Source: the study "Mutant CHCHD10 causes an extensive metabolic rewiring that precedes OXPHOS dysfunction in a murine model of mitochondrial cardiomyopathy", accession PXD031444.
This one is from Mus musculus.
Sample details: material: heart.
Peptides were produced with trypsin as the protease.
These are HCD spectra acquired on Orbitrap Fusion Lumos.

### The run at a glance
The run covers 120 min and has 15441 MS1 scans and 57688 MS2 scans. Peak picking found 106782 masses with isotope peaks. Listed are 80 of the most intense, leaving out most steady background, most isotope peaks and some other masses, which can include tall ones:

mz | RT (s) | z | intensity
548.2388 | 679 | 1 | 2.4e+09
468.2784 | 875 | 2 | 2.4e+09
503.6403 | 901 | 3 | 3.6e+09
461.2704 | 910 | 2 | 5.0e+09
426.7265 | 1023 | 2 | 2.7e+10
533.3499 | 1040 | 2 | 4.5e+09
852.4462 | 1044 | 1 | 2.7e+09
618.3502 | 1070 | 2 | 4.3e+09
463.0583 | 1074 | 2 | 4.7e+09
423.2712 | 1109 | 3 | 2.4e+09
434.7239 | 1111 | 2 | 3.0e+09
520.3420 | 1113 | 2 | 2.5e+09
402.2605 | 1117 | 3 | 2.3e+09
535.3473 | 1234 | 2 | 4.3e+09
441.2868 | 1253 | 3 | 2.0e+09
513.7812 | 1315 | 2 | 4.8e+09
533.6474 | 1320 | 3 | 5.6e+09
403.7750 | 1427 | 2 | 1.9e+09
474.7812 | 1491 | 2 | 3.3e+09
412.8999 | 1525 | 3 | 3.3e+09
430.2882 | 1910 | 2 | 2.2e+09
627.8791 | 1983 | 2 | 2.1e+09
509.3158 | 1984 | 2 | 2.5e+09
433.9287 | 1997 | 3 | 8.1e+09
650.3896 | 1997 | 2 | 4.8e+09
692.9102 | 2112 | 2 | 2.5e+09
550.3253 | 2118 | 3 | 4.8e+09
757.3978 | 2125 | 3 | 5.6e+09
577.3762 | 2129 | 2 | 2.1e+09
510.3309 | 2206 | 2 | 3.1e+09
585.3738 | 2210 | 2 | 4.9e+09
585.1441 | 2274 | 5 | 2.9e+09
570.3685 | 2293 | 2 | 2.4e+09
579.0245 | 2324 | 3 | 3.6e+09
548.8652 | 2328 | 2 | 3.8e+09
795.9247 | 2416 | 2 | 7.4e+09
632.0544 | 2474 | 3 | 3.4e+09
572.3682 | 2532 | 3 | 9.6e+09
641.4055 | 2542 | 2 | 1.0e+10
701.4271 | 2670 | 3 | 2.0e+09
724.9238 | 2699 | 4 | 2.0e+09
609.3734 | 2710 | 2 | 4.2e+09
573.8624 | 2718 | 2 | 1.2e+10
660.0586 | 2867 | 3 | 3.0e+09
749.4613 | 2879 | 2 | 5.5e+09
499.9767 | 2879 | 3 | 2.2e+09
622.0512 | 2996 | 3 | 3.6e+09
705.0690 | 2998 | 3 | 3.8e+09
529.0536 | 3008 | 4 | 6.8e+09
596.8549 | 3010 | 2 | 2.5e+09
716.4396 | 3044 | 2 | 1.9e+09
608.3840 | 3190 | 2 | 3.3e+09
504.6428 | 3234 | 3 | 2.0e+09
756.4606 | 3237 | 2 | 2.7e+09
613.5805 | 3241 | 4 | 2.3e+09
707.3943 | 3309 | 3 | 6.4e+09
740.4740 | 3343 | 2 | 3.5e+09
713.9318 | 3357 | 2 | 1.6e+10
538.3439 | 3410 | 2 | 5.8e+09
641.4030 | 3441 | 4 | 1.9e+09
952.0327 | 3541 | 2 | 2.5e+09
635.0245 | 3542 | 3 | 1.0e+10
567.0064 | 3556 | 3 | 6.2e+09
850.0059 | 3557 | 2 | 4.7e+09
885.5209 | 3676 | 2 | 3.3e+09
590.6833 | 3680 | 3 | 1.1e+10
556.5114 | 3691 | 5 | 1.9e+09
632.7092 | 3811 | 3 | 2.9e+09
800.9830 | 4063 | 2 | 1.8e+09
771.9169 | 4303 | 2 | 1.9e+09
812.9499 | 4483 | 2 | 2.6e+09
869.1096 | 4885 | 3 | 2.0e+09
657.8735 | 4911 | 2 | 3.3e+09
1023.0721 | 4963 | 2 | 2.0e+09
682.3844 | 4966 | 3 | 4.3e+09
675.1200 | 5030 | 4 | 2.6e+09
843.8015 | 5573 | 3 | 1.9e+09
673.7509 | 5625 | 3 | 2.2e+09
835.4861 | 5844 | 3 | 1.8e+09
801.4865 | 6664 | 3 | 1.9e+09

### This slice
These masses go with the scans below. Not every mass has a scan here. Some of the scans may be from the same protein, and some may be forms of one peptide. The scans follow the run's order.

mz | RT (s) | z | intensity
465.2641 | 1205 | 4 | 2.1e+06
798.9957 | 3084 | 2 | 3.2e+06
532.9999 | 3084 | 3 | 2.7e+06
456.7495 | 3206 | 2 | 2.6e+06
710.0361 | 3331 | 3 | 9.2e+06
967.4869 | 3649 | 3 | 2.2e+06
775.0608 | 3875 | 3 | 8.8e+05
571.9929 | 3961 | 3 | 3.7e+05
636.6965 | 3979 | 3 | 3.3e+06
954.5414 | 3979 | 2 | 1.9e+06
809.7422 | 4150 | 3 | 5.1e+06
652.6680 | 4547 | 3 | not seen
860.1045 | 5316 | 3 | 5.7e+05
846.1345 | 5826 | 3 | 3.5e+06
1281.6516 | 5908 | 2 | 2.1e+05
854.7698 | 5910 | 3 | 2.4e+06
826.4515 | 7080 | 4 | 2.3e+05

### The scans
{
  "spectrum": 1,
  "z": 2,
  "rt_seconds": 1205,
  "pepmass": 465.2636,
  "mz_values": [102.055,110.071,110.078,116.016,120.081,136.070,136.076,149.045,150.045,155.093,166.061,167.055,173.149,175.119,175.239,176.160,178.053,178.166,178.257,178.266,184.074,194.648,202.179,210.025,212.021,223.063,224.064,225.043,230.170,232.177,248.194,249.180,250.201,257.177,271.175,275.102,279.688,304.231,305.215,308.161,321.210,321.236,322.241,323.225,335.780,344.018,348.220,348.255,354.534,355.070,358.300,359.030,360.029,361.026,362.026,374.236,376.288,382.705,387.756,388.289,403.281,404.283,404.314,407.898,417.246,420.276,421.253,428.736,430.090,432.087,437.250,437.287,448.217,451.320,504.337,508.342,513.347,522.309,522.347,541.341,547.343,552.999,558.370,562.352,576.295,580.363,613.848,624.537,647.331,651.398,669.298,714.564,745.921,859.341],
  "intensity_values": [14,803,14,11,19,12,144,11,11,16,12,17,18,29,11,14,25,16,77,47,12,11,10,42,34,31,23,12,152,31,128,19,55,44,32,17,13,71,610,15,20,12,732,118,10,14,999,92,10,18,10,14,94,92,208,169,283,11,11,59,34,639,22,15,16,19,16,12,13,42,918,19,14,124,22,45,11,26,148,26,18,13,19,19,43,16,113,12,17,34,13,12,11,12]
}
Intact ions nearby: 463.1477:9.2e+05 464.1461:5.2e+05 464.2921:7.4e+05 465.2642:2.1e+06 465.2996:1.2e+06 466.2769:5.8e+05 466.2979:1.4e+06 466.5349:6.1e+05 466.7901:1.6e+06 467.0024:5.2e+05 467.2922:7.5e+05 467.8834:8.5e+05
Candidate peptides: unidentified

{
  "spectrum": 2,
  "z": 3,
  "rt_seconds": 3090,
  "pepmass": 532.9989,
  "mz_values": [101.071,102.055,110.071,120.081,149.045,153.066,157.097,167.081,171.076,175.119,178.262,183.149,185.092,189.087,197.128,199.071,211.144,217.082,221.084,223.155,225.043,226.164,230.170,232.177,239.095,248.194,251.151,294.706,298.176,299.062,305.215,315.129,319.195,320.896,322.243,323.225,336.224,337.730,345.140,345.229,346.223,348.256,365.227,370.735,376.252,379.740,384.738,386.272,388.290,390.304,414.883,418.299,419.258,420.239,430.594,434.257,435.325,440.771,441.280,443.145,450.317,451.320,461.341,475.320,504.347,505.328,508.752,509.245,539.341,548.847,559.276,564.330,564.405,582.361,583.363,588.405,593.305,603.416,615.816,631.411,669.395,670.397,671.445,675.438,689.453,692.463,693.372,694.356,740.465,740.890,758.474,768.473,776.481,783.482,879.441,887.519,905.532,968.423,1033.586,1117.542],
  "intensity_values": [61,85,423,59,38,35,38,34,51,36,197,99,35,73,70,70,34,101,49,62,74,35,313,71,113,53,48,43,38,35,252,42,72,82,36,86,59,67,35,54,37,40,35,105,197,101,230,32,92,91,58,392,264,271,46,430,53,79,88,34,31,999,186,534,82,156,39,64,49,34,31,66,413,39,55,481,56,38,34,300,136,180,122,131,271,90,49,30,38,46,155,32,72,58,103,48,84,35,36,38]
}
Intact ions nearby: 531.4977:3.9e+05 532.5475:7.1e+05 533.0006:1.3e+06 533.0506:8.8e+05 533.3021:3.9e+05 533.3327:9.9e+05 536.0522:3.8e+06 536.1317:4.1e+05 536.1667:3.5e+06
Candidate peptides:
- [+304.2071]-AVLTSEQLK[+304.2071]	0.99
Source protein: Histidine--tRNA ligase, mitochondrial (Hars2, Q99KK9)
What each peak is:
101.071,Imm-Q
102.055,Imm-E
226.164,y(1)²⁺
305.215,whole tag
345.140,internal SEQ
348.256,a(1)
376.252,b(1)
451.320,y(1)
475.320,b(2)
564.405,y(2)
588.405,b(3)
671.445,b(4)-H2O
675.438,y(3)-NH3
689.453,b(4)
692.463,y(3)
758.474,b(5)-H2O
776.481,b(5)
887.519,b(6)-H2O
905.532,b(6)
1033.586,b(7)

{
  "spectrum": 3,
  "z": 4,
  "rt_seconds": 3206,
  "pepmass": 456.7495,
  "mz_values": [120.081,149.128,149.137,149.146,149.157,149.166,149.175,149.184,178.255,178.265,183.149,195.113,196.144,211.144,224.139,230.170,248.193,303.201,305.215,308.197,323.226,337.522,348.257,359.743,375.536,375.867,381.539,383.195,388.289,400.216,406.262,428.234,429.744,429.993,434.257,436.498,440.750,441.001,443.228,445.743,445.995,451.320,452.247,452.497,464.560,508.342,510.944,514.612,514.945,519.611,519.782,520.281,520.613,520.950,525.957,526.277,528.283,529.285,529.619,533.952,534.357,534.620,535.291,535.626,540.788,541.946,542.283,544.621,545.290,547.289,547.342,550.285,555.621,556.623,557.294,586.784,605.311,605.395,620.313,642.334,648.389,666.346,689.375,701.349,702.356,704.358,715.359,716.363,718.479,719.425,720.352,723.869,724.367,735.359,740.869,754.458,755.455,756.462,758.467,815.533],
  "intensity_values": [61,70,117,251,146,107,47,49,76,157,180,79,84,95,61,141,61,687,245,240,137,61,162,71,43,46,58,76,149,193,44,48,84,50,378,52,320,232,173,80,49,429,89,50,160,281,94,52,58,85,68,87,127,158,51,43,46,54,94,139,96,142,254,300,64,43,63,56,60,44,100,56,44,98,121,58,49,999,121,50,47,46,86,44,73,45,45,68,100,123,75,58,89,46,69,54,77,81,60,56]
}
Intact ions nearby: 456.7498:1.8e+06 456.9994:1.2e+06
Candidate peptides: not identified

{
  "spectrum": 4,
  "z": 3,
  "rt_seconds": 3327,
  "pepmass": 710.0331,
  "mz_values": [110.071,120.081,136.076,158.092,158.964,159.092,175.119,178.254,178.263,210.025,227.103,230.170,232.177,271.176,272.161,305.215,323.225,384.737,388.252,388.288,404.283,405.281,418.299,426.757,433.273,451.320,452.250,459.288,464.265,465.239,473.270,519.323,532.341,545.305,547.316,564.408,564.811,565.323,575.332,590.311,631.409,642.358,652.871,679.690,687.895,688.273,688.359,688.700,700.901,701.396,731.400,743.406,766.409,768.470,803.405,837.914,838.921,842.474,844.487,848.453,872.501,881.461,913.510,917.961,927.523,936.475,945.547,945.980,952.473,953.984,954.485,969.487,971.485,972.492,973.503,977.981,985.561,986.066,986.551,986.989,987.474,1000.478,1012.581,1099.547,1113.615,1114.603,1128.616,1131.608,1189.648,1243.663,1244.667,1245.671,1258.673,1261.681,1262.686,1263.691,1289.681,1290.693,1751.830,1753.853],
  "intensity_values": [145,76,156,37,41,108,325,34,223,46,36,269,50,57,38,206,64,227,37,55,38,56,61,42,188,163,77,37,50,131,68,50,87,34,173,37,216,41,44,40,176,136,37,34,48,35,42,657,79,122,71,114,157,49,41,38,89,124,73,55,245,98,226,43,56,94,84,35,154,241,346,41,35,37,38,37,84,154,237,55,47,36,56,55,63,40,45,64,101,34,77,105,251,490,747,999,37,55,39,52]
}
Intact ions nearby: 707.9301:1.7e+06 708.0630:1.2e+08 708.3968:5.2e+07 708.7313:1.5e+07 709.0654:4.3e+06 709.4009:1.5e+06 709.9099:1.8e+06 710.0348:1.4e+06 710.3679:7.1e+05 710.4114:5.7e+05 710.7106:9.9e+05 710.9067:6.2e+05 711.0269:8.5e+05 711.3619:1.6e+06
Candidate peptides:
- [+304.2071]-M[+15.9949]AGSAFDFENMK[+304.2071]R	0.90
Source protein: Rab GDP dissociation inhibitor alpha (Gdi1, P50396)
What each peak is:
120.081,Imm-F
158.092,y(1)-NH3
175.119,y(1)
305.215,whole tag
426.757,y(4)²⁺
452.250,b(1)
459.288,b(2)-CH4SO
564.811,y(6)²⁺
688.700,p-CH4SO³⁺
803.405,y(11)²⁺
838.921,y(12)²⁺
936.475,b(7)-CH4SO
1000.478,b(7)
1128.616,y(6)

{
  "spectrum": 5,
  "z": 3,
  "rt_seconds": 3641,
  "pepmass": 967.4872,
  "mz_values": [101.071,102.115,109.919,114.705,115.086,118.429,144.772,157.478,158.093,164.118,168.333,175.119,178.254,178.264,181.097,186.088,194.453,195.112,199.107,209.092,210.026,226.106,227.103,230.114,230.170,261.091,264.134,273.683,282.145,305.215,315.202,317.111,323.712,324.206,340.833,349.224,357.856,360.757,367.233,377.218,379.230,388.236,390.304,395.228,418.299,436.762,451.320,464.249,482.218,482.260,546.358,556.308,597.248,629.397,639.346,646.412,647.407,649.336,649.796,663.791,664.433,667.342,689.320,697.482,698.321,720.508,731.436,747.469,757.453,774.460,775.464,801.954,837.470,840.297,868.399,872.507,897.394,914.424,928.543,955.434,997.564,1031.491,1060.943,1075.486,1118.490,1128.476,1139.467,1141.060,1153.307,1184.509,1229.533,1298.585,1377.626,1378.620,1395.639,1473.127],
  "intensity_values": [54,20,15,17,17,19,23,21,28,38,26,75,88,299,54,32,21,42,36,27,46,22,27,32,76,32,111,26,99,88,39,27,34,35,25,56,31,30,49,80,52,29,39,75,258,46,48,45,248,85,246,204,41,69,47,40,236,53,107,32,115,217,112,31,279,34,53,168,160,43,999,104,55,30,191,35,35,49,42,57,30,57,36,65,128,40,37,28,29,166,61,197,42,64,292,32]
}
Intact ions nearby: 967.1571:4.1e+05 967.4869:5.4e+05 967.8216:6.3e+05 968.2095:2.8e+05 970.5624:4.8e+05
Candidate peptides:
- [+304.2071]-LQTQPPSLSGQPPM[+15.9949]YSGTLDC[+57.0215]FR	0.90
Source protein: Mitochondrial carnitine/acylcarnitine carrier protein (Slc25a20, Q9Z2Z6)
What each peak is:
101.071,Imm-Q
158.093,y(1)-NH3
175.119,y(1)
264.134,internal PPS-H2O
282.145,internal PPS
305.215,whole tag
390.304,a(1)
395.228,internal PPSL
418.299,b(1)
482.218,y(3)
482.260,internal PPSLS
546.358,b(2)
597.248,y(4)
629.397,b(3)-H2O
647.407,b(3)
747.469,a(4)
757.453,b(4)-H2O
775.464,b(4)
868.399,y(7)
872.507,b(5)
955.434,y(8)
1118.490,y(9)
1298.585,y(11)-CH4SO
1395.639,y(12)-CH4SO

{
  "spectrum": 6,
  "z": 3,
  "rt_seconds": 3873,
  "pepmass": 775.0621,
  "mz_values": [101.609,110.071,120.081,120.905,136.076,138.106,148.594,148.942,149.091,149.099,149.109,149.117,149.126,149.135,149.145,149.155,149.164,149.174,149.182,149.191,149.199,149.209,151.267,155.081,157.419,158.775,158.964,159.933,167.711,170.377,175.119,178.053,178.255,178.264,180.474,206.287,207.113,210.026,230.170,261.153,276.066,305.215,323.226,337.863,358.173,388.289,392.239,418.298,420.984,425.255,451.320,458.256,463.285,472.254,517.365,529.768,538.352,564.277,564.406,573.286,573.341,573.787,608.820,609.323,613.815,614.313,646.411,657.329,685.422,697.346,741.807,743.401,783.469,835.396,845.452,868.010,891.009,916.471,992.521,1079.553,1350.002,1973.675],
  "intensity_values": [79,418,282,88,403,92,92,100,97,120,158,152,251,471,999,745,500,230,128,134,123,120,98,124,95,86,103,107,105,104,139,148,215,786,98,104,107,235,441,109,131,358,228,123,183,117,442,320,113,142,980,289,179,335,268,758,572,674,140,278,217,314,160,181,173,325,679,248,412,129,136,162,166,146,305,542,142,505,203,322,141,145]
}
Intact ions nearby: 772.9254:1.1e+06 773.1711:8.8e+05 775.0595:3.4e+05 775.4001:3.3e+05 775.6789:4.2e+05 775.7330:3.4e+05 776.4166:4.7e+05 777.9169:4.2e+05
Candidate peptides:
- [+304.2071]-LVEHC[+57.0215]DSVSFC[+57.0215]FSK[+304.2071]	0.99
Source protein: L-threonine aldolase (Tha1, Q6XPS7)
What each peak is:
110.071,Imm-H
120.081,Imm-F
305.215,whole tag
392.239,b(4)²⁺
418.298,b(1)
451.320,y(1)
472.254,b(5)²⁺
517.365,b(2)
529.768,b(6)²⁺
538.352,y(2)
564.277,b(7)-H2O²⁺
573.286,b(7)²⁺
573.787,b(7)²⁺ M+1
613.815,b(8)-H2O²⁺
646.411,b(3)
657.329,b(9)-H2O²⁺
685.422,y(3)
783.469,b(4)
845.452,y(4)
992.521,y(5)
1079.553,y(6)

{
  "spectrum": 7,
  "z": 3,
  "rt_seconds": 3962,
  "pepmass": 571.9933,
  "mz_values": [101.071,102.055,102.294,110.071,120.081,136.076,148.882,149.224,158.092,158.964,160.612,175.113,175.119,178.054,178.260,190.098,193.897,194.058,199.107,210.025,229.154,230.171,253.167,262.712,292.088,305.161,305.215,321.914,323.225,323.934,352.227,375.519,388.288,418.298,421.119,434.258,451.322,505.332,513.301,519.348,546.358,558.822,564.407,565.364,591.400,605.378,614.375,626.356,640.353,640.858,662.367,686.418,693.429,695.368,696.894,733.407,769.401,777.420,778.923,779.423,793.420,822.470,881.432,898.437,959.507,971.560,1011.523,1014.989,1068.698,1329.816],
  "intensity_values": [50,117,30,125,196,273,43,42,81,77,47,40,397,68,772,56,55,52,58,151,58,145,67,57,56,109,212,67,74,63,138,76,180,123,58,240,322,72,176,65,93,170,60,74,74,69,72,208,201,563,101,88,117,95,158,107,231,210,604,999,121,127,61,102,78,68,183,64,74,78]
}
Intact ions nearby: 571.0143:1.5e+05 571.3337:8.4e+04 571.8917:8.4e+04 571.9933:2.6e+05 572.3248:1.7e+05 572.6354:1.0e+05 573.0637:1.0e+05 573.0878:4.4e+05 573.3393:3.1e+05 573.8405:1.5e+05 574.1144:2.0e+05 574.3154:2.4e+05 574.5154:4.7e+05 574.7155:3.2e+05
Candidate peptides:
- [+304.2071]-ELRLEGNYLFR	0.99
Source protein: Leucine-rich repeat-containing protein 20 (Lrrc20, Q8CI70)
What each peak is:
102.055,Imm-E
120.081,Imm-F
136.076,Imm-Y
158.092,y(1)-NH3
175.119,y(1)
305.161,y(2)-NH3
305.215,whole tag
352.227,b(3)²⁺
434.258,b(1)
519.348,a(2)
558.822,b(7)²⁺
640.353,b(8)²⁺
640.858,y(10)²⁺
686.418,b(3)-NH3
696.894,b(9)²⁺
769.401,y(6)
898.437,y(7)
1011.523,y(8)

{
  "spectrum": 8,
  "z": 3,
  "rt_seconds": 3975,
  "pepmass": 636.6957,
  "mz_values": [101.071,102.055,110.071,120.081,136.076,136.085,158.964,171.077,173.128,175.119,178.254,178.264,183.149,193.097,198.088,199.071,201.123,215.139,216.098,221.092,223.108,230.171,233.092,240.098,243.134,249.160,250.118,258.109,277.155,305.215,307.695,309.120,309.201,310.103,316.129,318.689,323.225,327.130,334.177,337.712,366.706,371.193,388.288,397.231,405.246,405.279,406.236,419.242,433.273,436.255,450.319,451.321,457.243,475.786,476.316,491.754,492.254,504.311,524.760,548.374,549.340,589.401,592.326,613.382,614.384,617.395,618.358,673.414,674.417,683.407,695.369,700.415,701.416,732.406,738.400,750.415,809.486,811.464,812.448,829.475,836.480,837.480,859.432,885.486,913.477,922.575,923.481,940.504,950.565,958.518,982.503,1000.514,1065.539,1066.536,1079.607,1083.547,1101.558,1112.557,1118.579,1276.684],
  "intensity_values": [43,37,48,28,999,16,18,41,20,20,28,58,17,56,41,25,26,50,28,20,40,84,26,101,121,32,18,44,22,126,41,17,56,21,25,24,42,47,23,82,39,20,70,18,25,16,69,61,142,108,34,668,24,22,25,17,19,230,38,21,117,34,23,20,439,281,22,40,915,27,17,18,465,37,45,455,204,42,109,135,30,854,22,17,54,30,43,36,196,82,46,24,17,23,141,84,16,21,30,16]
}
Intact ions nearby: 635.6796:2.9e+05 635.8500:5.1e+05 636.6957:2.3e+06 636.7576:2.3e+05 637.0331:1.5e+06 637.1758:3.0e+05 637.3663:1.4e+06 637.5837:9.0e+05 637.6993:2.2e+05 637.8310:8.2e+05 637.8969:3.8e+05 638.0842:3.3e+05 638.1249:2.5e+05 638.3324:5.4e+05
Candidate peptides:
- [+304.2071]-QALGYLEQSYK[+304.2071]	0.99
Source protein: Nuclear pore complex protein Nup93 (Nup93, Q8BJ71)
What each peak is:
101.071,Imm-Q
102.055,Imm-E
136.076,Imm-Y
193.097,internal GY-CO
198.088,internal QS-H2O
215.139,internal LE-CO
216.098,internal QS
221.092,internal GY
240.098,internal EQ-H2O
243.134,internal LE
249.160,internal YL-CO
258.109,internal EQ
277.155,internal YL
305.215,whole tag
307.695,y(2)²⁺
334.177,internal LGY
371.193,internal LEQ
405.279,a(1)
406.236,y(4)-H2O²⁺
433.273,b(1)
451.321,y(1)
476.316,a(2)
504.311,b(2)
589.401,a(3)
614.384,y(2)
617.395,b(3)
674.417,b(4)
683.407,y(3)-H2O
701.416,y(3)
809.486,a(5)
811.464,y(4)-H2O
812.448,y(4)-NH3
829.475,y(4)
837.480,b(5)
922.575,a(6)
940.504,y(5)-H2O
950.565,b(6)
958.518,y(5)
1079.607,b(7)
1276.684,b(9)-H2O

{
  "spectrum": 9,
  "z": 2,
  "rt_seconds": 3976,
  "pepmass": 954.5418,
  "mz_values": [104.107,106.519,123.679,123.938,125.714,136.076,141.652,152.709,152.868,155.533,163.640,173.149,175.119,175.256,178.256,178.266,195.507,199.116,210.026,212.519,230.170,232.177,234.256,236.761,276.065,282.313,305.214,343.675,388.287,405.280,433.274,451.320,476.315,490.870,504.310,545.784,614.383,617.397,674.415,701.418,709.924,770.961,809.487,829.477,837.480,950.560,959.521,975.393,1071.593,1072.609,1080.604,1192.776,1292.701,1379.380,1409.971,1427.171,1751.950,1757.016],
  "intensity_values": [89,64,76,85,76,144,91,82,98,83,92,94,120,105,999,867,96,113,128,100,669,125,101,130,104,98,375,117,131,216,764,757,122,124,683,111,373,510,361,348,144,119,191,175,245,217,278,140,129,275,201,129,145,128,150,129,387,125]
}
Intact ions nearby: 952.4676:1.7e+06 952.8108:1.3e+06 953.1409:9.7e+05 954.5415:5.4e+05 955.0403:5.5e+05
Same neutral mass as scan 8, at another charge and at about the same time. Recurring here: that scan's b(3), b(4), b(5), b(6), y(1), y(2), y(3) and y(4).
Candidate peptides:
- [+304.2071]-QALGYLEQSYK[+304.2071]	0.99
Source protein: Nuclear pore complex protein Nup93 (Nup93, Q8BJ71)
What each peak is:
136.076,Imm-Y
305.214,whole tag
405.280,a(1)
433.274,b(1)
451.320,y(1)
476.315,a(2)
504.310,b(2)
614.383,y(2)
617.397,b(3)
674.415,b(4)
701.418,y(3)
809.487,a(5)
829.477,y(4)
837.480,b(5)
950.560,b(6)
1071.593,y(6)

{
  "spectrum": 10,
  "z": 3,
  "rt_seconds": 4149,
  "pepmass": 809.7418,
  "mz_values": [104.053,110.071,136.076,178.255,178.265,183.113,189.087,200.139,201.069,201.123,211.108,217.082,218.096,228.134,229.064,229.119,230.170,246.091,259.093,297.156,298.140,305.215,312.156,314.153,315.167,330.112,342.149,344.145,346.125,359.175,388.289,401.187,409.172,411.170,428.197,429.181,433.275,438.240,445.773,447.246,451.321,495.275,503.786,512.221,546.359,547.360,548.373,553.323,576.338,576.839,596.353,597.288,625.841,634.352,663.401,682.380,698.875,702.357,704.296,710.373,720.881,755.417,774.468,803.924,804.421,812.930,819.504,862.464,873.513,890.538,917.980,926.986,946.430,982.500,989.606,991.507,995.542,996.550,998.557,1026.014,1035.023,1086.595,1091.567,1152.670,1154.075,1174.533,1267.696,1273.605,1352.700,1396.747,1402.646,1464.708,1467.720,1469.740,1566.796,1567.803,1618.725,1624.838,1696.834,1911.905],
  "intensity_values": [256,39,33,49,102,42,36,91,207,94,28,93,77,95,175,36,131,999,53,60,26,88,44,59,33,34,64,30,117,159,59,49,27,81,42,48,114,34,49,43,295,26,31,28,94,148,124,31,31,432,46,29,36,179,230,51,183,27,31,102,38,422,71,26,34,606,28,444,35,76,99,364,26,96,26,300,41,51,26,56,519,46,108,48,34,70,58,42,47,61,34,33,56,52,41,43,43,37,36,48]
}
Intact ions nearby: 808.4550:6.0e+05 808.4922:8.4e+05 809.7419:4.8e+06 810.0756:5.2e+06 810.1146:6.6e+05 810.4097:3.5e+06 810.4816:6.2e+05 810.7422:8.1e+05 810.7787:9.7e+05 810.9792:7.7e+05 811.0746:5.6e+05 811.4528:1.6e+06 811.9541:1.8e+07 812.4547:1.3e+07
Candidate peptides:
- MNLSEEVDLEDYVARPDK[+304.2071]	0.98
Source protein: 26S proteasome regulatory subunit 6B (Psmc4, P54775)
What each peak is:
104.053,Imm-M
136.076,Imm-Y
183.113,internal LS-H2O
189.087,internal SE-CO
200.139,internal NL-CO
201.123,internal LS
211.108,internal EV-H2O
217.082,internal SE
218.096,a(2)
228.134,internal NL
229.064,b(2)-NH3
229.119,internal EV
246.091,b(2)
259.093,internal EE
297.156,internal NLS-H2O
305.215,whole tag
315.167,internal NLS
342.149,b(3)-NH3
344.145,internal EVD
346.125,internal SEE
359.175,b(3)
428.197,b(4)-H2O
429.181,b(4)-NH3
445.773,y(5)²⁺
451.321,y(1)
576.839,y(7)²⁺
625.841,y(8)-NH3²⁺
634.352,y(8)²⁺
663.401,y(3)
698.875,y(9)²⁺
704.296,b(6)
755.417,y(10)²⁺
803.924,y(11)-H2O²⁺
804.421,y(11)-NH3²⁺
812.930,y(11)²⁺
819.504,y(4)
862.464,y(12)²⁺
873.513,y(5)-NH3
890.538,y(5)
917.980,y(13)-H2O²⁺
926.986,y(13)²⁺
982.500,y(14)-H2O²⁺
989.606,y(6)
991.507,y(14)²⁺
1026.014,y(15)-H2O²⁺
1035.023,y(15)²⁺
1091.567,y(16)²⁺
1152.670,y(7)
1267.696,y(8)
1396.747,y(9)

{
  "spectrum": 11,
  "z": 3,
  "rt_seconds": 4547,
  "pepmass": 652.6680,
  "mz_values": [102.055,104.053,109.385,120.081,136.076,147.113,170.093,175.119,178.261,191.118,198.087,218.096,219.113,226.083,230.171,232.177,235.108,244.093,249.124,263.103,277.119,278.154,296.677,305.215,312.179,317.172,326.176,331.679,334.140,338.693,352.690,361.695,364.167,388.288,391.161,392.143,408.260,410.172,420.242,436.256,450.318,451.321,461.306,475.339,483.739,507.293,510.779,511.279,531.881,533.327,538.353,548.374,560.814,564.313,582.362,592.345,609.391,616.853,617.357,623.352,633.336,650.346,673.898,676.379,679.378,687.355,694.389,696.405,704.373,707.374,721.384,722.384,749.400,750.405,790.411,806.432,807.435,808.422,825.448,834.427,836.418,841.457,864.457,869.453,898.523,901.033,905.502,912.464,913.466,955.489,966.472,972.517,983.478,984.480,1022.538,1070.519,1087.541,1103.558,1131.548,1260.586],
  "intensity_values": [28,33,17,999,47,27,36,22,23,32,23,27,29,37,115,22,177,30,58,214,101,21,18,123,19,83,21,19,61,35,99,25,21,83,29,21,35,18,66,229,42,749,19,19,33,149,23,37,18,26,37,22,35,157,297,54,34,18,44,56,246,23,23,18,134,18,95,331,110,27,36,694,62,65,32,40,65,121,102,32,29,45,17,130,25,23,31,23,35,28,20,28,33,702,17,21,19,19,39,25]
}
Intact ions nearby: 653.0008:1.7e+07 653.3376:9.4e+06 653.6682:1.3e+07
Candidate peptides:
- [+304.2071]-MAGSAFDFENMK[+304.2071]	0.99
Source protein: Rab GDP dissociation inhibitor alpha (Gdi1, P50396)
What each peak is:
102.055,Imm-E
104.053,Imm-M
120.081,Imm-F
191.118,internal AF-CO
219.113,internal AF
226.083,internal EN-H2O
235.108,internal FD-CO
244.093,internal EN
249.124,internal FE-CO
263.103,internal FD
277.119,internal FE
305.215,whole tag
334.140,internal AFD
391.161,internal FEN
392.143,internal DFE
408.260,a(1)
410.172,internal FDF
436.256,b(1)
451.321,y(1)
507.293,b(2)
564.313,b(3)
582.362,y(2)
633.336,b(4)-H2O
679.378,y(3)-NH3
694.389,a(5)
696.405,y(3)
704.373,b(5)-H2O
722.384,b(5)
807.435,y(4)-H2O
808.422,y(4)-NH3
825.448,y(4)
841.457,a(6)
869.453,b(6)
955.489,y(5)-NH3
966.472,b(7)-H2O
972.517,y(5)
984.480,b(7)
1070.519,y(6)-NH3
1087.541,y(6)
1103.558,a(8)
1131.548,b(8)
1260.586,b(9)

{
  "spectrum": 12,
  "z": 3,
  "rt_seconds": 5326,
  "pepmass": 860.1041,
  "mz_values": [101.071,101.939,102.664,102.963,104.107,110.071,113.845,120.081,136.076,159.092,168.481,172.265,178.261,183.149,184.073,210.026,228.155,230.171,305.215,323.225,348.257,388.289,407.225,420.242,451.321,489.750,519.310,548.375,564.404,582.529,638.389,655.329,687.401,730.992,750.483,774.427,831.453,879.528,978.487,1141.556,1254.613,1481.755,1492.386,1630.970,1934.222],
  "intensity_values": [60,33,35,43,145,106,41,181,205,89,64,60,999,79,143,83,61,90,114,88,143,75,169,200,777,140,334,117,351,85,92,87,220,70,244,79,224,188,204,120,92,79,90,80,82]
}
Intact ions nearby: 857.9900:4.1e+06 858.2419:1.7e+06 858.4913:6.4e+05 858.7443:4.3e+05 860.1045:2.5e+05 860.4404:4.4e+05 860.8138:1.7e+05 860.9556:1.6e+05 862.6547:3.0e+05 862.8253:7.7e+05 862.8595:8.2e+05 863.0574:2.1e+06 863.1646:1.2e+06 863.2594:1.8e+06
Candidate peptides:
- [+304.2071]-DVPASGM[+15.9949]YFM[+15.9949]TYEWLK[+304.2071]	0.99
Source protein: Mitochondrial carnitine/acylcarnitine carrier protein (Slc25a20, Q9Z2Z6)
What each peak is:
120.081,Imm-F
136.076,Imm-Y
159.092,Imm-W
305.215,whole tag
420.242,b(1)
451.321,y(1)
519.310,b(2)
564.404,y(2)
687.401,b(4)
750.483,y(3)
774.427,b(5)
831.453,b(6)
879.528,y(4)
978.487,b(7)
1141.556,b(8)

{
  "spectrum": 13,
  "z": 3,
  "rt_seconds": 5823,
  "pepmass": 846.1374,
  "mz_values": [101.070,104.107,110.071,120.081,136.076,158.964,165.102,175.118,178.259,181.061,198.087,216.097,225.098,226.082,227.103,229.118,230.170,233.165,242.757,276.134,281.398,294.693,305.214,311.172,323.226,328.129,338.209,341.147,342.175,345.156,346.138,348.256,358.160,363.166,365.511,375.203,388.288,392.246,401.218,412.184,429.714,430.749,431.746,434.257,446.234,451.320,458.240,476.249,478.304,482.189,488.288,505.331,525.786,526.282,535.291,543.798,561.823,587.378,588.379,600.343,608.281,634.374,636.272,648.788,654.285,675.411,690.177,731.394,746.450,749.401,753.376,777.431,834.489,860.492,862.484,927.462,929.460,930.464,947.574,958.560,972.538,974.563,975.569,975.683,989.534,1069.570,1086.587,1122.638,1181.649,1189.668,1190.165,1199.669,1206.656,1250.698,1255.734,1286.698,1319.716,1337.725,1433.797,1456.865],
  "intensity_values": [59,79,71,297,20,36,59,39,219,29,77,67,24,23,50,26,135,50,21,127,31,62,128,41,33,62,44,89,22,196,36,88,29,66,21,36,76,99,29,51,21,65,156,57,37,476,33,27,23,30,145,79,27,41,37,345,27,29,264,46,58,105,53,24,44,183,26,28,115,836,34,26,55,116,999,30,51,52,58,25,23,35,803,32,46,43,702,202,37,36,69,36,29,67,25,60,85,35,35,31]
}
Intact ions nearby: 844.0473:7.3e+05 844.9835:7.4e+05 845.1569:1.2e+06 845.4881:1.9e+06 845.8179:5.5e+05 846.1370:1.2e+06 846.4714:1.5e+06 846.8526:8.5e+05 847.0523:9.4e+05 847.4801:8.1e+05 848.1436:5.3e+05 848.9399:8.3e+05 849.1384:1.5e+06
Candidate peptides:
- [+304.2071]-SLEDLIFQSLPENASHK[+304.2071]	0.99
Source protein: Arginyl-tRNA--protein transferase 1 (Ate1, Q9Z2A5)
What each peak is:
101.070,Imm-Q
110.071,Imm-H
120.081,Imm-F
198.087,internal QS-H2O
216.097,internal QS
225.098,internal SH
227.103,internal PE
229.118,internal DL
276.134,internal FQ
294.693,y(2)²⁺
305.214,whole tag
338.209,y(3)²⁺
341.147,internal PEN
345.156,internal FQS-H2O
358.160,internal LED
363.166,internal FQS
392.246,b(1)
412.184,internal PENA
430.749,y(5)²⁺
451.320,y(1)
476.249,internal IFQS
505.331,b(2)
543.798,y(7)²⁺
588.379,y(2)
600.343,y(8)²⁺
634.374,b(3)
636.272,internal PENASH
675.411,y(3)
731.394,b(4)-H2O
746.450,y(4)
749.401,b(4)
834.489,a(5)
860.492,y(5)
862.484,b(5)
947.574,a(6)
975.569,b(6)
989.534,y(6)
1069.570,y(7)-NH3
1086.587,y(7)
1122.638,b(7)
1199.669,y(8)
1250.698,b(8)
1286.698,y(9)
1319.716,b(9)-H2O
1337.725,b(9)
1433.797,b(10)-NH3

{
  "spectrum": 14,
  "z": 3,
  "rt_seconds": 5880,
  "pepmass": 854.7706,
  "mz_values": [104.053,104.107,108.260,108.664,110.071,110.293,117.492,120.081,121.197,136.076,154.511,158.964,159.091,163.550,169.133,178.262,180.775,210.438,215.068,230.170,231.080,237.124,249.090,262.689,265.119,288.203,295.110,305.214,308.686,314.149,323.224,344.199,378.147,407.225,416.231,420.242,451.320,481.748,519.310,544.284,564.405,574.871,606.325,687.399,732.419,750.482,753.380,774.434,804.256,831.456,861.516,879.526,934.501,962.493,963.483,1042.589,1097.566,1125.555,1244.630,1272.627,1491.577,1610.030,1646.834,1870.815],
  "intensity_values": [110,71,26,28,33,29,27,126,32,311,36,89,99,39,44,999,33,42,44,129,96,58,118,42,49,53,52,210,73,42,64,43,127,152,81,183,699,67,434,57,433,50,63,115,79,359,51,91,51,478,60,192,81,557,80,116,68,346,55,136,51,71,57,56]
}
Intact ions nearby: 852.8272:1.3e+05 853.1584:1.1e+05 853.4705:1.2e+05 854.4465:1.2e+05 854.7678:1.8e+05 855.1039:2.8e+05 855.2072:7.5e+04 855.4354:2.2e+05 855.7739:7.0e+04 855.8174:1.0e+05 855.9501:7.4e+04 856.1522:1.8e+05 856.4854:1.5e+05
Relative to scan 12, this peptide measures about 16.00 Da lighter. Shared peaks include that scan's b(2), b(4), b(5), b(6), y(1), y(2), y(3) and y(4). Moved by the same mass: that scan's b(7) to 962.493, b(8) to 1125.555.
Candidate peptides:
- [+304.2071]-DVPASGMYFM[+15.9949]TYEWLK[+304.2071]	0.99
Source protein: Mitochondrial carnitine/acylcarnitine carrier protein (Slc25a20, Q9Z2Z6)
What each peak is:
104.053,Imm-M
120.081,Imm-F
136.076,Imm-Y
159.091,Imm-W
231.080,internal M[+15.9949]T-H2O
237.124,internal TY-CO
249.090,internal M[+15.9949]T
265.119,internal TY
295.110,internal MY
305.214,whole tag
420.242,b(1)
451.320,y(1)
519.310,b(2)
564.405,y(2)
687.399,b(4)
750.482,y(3)
774.434,b(5)
831.456,b(6)
861.516,y(4)-H2O
879.526,y(4)
934.501,a(7)
962.493,b(7)
1042.589,y(5)
1097.566,a(8)
1125.555,b(8)
1244.630,a(9)
1272.627,b(9)

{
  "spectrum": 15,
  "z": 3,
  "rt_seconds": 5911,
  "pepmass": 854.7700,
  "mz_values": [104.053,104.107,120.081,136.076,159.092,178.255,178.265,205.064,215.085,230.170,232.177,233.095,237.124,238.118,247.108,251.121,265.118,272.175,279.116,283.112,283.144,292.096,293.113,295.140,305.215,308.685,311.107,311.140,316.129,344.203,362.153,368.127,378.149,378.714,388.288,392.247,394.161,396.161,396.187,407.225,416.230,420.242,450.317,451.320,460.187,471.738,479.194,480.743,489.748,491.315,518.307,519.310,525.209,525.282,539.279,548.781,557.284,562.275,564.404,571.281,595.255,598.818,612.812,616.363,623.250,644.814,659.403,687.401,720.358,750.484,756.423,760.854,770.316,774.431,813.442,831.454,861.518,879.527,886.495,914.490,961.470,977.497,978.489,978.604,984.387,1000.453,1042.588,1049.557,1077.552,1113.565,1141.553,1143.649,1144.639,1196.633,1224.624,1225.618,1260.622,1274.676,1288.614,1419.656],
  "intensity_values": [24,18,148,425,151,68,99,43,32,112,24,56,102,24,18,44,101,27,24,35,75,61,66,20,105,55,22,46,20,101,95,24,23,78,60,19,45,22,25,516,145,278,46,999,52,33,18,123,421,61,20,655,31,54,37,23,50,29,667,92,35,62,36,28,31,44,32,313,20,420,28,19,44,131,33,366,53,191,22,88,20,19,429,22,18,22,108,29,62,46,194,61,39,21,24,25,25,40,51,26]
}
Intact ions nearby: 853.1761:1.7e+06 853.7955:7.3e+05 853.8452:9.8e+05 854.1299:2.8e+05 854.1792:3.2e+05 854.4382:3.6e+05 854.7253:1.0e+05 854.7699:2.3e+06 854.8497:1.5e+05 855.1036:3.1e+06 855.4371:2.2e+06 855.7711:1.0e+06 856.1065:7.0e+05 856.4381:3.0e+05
The same precursor as scan 14. A modification may sit on another residue here, which would move the fragments between the two sites. The peaks in common include scan 14's b(4), b(5), b(6), y(1), y(2), y(3), y(4) and y(5).
Candidate peptides:
- [+304.2071]-DVPASGM[+15.9949]YFMTYEWLK[+304.2071]	0.99
Source protein: Mitochondrial carnitine/acylcarnitine carrier protein (Slc25a20, Q9Z2Z6)
What each peak is:
104.053,Imm-M
120.081,Imm-F
136.076,Imm-Y
159.092,Imm-W
205.064,internal GM[+15.9949]
215.085,internal MT-H2O
233.095,internal MT
237.124,internal TY-CO
247.108,internal TY-H2O
251.121,internal FM-CO
265.118,internal TY
279.116,internal FM
283.112,internal M[+15.9949]Y-CO
283.144,internal YF-CO
292.096,internal SGM[+15.9949]
293.113,internal YE
305.215,whole tag
311.107,internal M[+15.9949]Y
311.140,internal YF
316.129,internal EW
368.127,internal GM[+15.9949]Y
378.149,internal MTY-H2O
392.247,a(1)
394.161,internal TYE
396.161,internal MTY
420.242,b(1)
451.320,y(1)
460.187,internal PASGM[+15.9949]
479.194,internal YEW
491.315,a(2)
519.310,b(2)
564.404,y(2)
616.363,b(3)
623.250,internal PASGM[+15.9949]Y
659.403,a(4)
687.401,b(4)
750.484,y(3)
756.423,b(5)-H2O
774.431,b(5)
813.442,b(6)-H2O
831.454,b(6)
861.518,y(4)-H2O
879.527,y(4)
914.490,b(7)-CH4SO
978.489,b(7)
1042.588,y(5)
1077.552,b(8)-CH4SO
1141.553,b(8)
1224.624,b(9)-CH4SO
1225.618,b(9)-CH4SO M+1
1260.622,a(9)
1274.676,y(7)
1288.614,b(9)
1419.656,b(10)

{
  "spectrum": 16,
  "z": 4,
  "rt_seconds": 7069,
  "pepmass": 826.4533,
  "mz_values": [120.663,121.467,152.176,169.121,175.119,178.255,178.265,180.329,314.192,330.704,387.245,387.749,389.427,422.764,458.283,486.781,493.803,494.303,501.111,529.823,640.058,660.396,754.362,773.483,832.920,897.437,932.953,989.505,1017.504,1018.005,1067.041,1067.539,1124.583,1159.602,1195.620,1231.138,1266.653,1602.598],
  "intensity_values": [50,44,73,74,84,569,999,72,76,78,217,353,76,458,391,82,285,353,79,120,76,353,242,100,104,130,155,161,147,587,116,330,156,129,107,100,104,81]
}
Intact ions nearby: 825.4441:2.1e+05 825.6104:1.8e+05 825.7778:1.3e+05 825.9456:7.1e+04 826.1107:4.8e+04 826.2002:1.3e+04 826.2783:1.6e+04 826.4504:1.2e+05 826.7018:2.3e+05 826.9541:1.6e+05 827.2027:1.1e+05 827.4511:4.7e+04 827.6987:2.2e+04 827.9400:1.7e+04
Candidate peptides:
- [+304.2071]-QAGVLAAAALVGLAEAEEVLPRDHENAQR	0.60
Source protein: L-threonine aldolase (Tha1, Q6XPS7), if the peptide is right
What each peak is:
175.119,y(1)
660.396,b(4)
754.362,y(6)
773.483,b(5)
1017.504,y(18)²⁺
1067.041,y(19)²⁺

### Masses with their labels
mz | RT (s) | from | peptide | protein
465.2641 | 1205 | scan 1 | unknown | -
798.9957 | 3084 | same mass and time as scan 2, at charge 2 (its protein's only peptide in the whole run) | [+304.2071]-AVLTSEQLK[+304.2071] | Hars2 (rests on one peptide)
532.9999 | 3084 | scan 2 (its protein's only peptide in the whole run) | [+304.2071]-AVLTSEQLK[+304.2071] | Hars2 (rests on one peptide)
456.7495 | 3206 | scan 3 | unknown | -
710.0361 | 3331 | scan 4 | [+304.2071]-M[+15.9949]AGSAFDFENMK[+304.2071]R | Gdi1
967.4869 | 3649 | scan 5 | [+304.2071]-LQTQPPSLSGQPPM[+15.9949]YSGTLDC[+57.0215]FR | Slc25a20
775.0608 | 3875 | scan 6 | [+304.2071]-LVEHC[+57.0215]DSVSFC[+57.0215]FSK[+304.2071] | Tha1
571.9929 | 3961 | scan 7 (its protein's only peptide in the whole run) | [+304.2071]-ELRLEGNYLFR | Lrrc20 (rests on one peptide)
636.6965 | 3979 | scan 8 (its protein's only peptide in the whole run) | [+304.2071]-QALGYLEQSYK[+304.2071] | Nup93 (rests on one peptide)
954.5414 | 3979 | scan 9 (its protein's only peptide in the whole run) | [+304.2071]-QALGYLEQSYK[+304.2071] | Nup93 (rests on one peptide)
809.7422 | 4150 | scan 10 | MNLSEEVDLEDYVARPDK[+304.2071] | Psmc4
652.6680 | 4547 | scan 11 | [+304.2071]-MAGSAFDFENMK[+304.2071] | Gdi1
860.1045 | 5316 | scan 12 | [+304.2071]-DVPASGM[+15.9949]YFM[+15.9949]TYEWLK[+304.2071] | Slc25a20
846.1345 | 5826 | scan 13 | [+304.2071]-SLEDLIFQSLPENASHK[+304.2071] | Ate1
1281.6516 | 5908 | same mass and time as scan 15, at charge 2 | [+304.2071]-DVPASGM[+15.9949]YFMTYEWLK[+304.2071] | Slc25a20
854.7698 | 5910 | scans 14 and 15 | [+304.2071]-DVPASGM[+15.9949]YFMTYEWLK[+304.2071] | Slc25a20
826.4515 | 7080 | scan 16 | [+304.2071]-QAGVLAAAALVGLAEAEEVLPRDHENAQR (uncertain) | Tha1, if the peptide is right

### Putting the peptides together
- Scans 4 and 11: 2 peptides of Rab GDP dissociation inhibitor alpha (Gdi1, P50396). These scans cover residues 424-436 of its 447 residues.
- Scans 5, 12, 14 and 15: 2 peptides of Mitochondrial carnitine/acylcarnitine carrier protein (Slc25a20, Q9Z2Z6). These scans cover residues 38-60 and 179-194 of its 301 residues.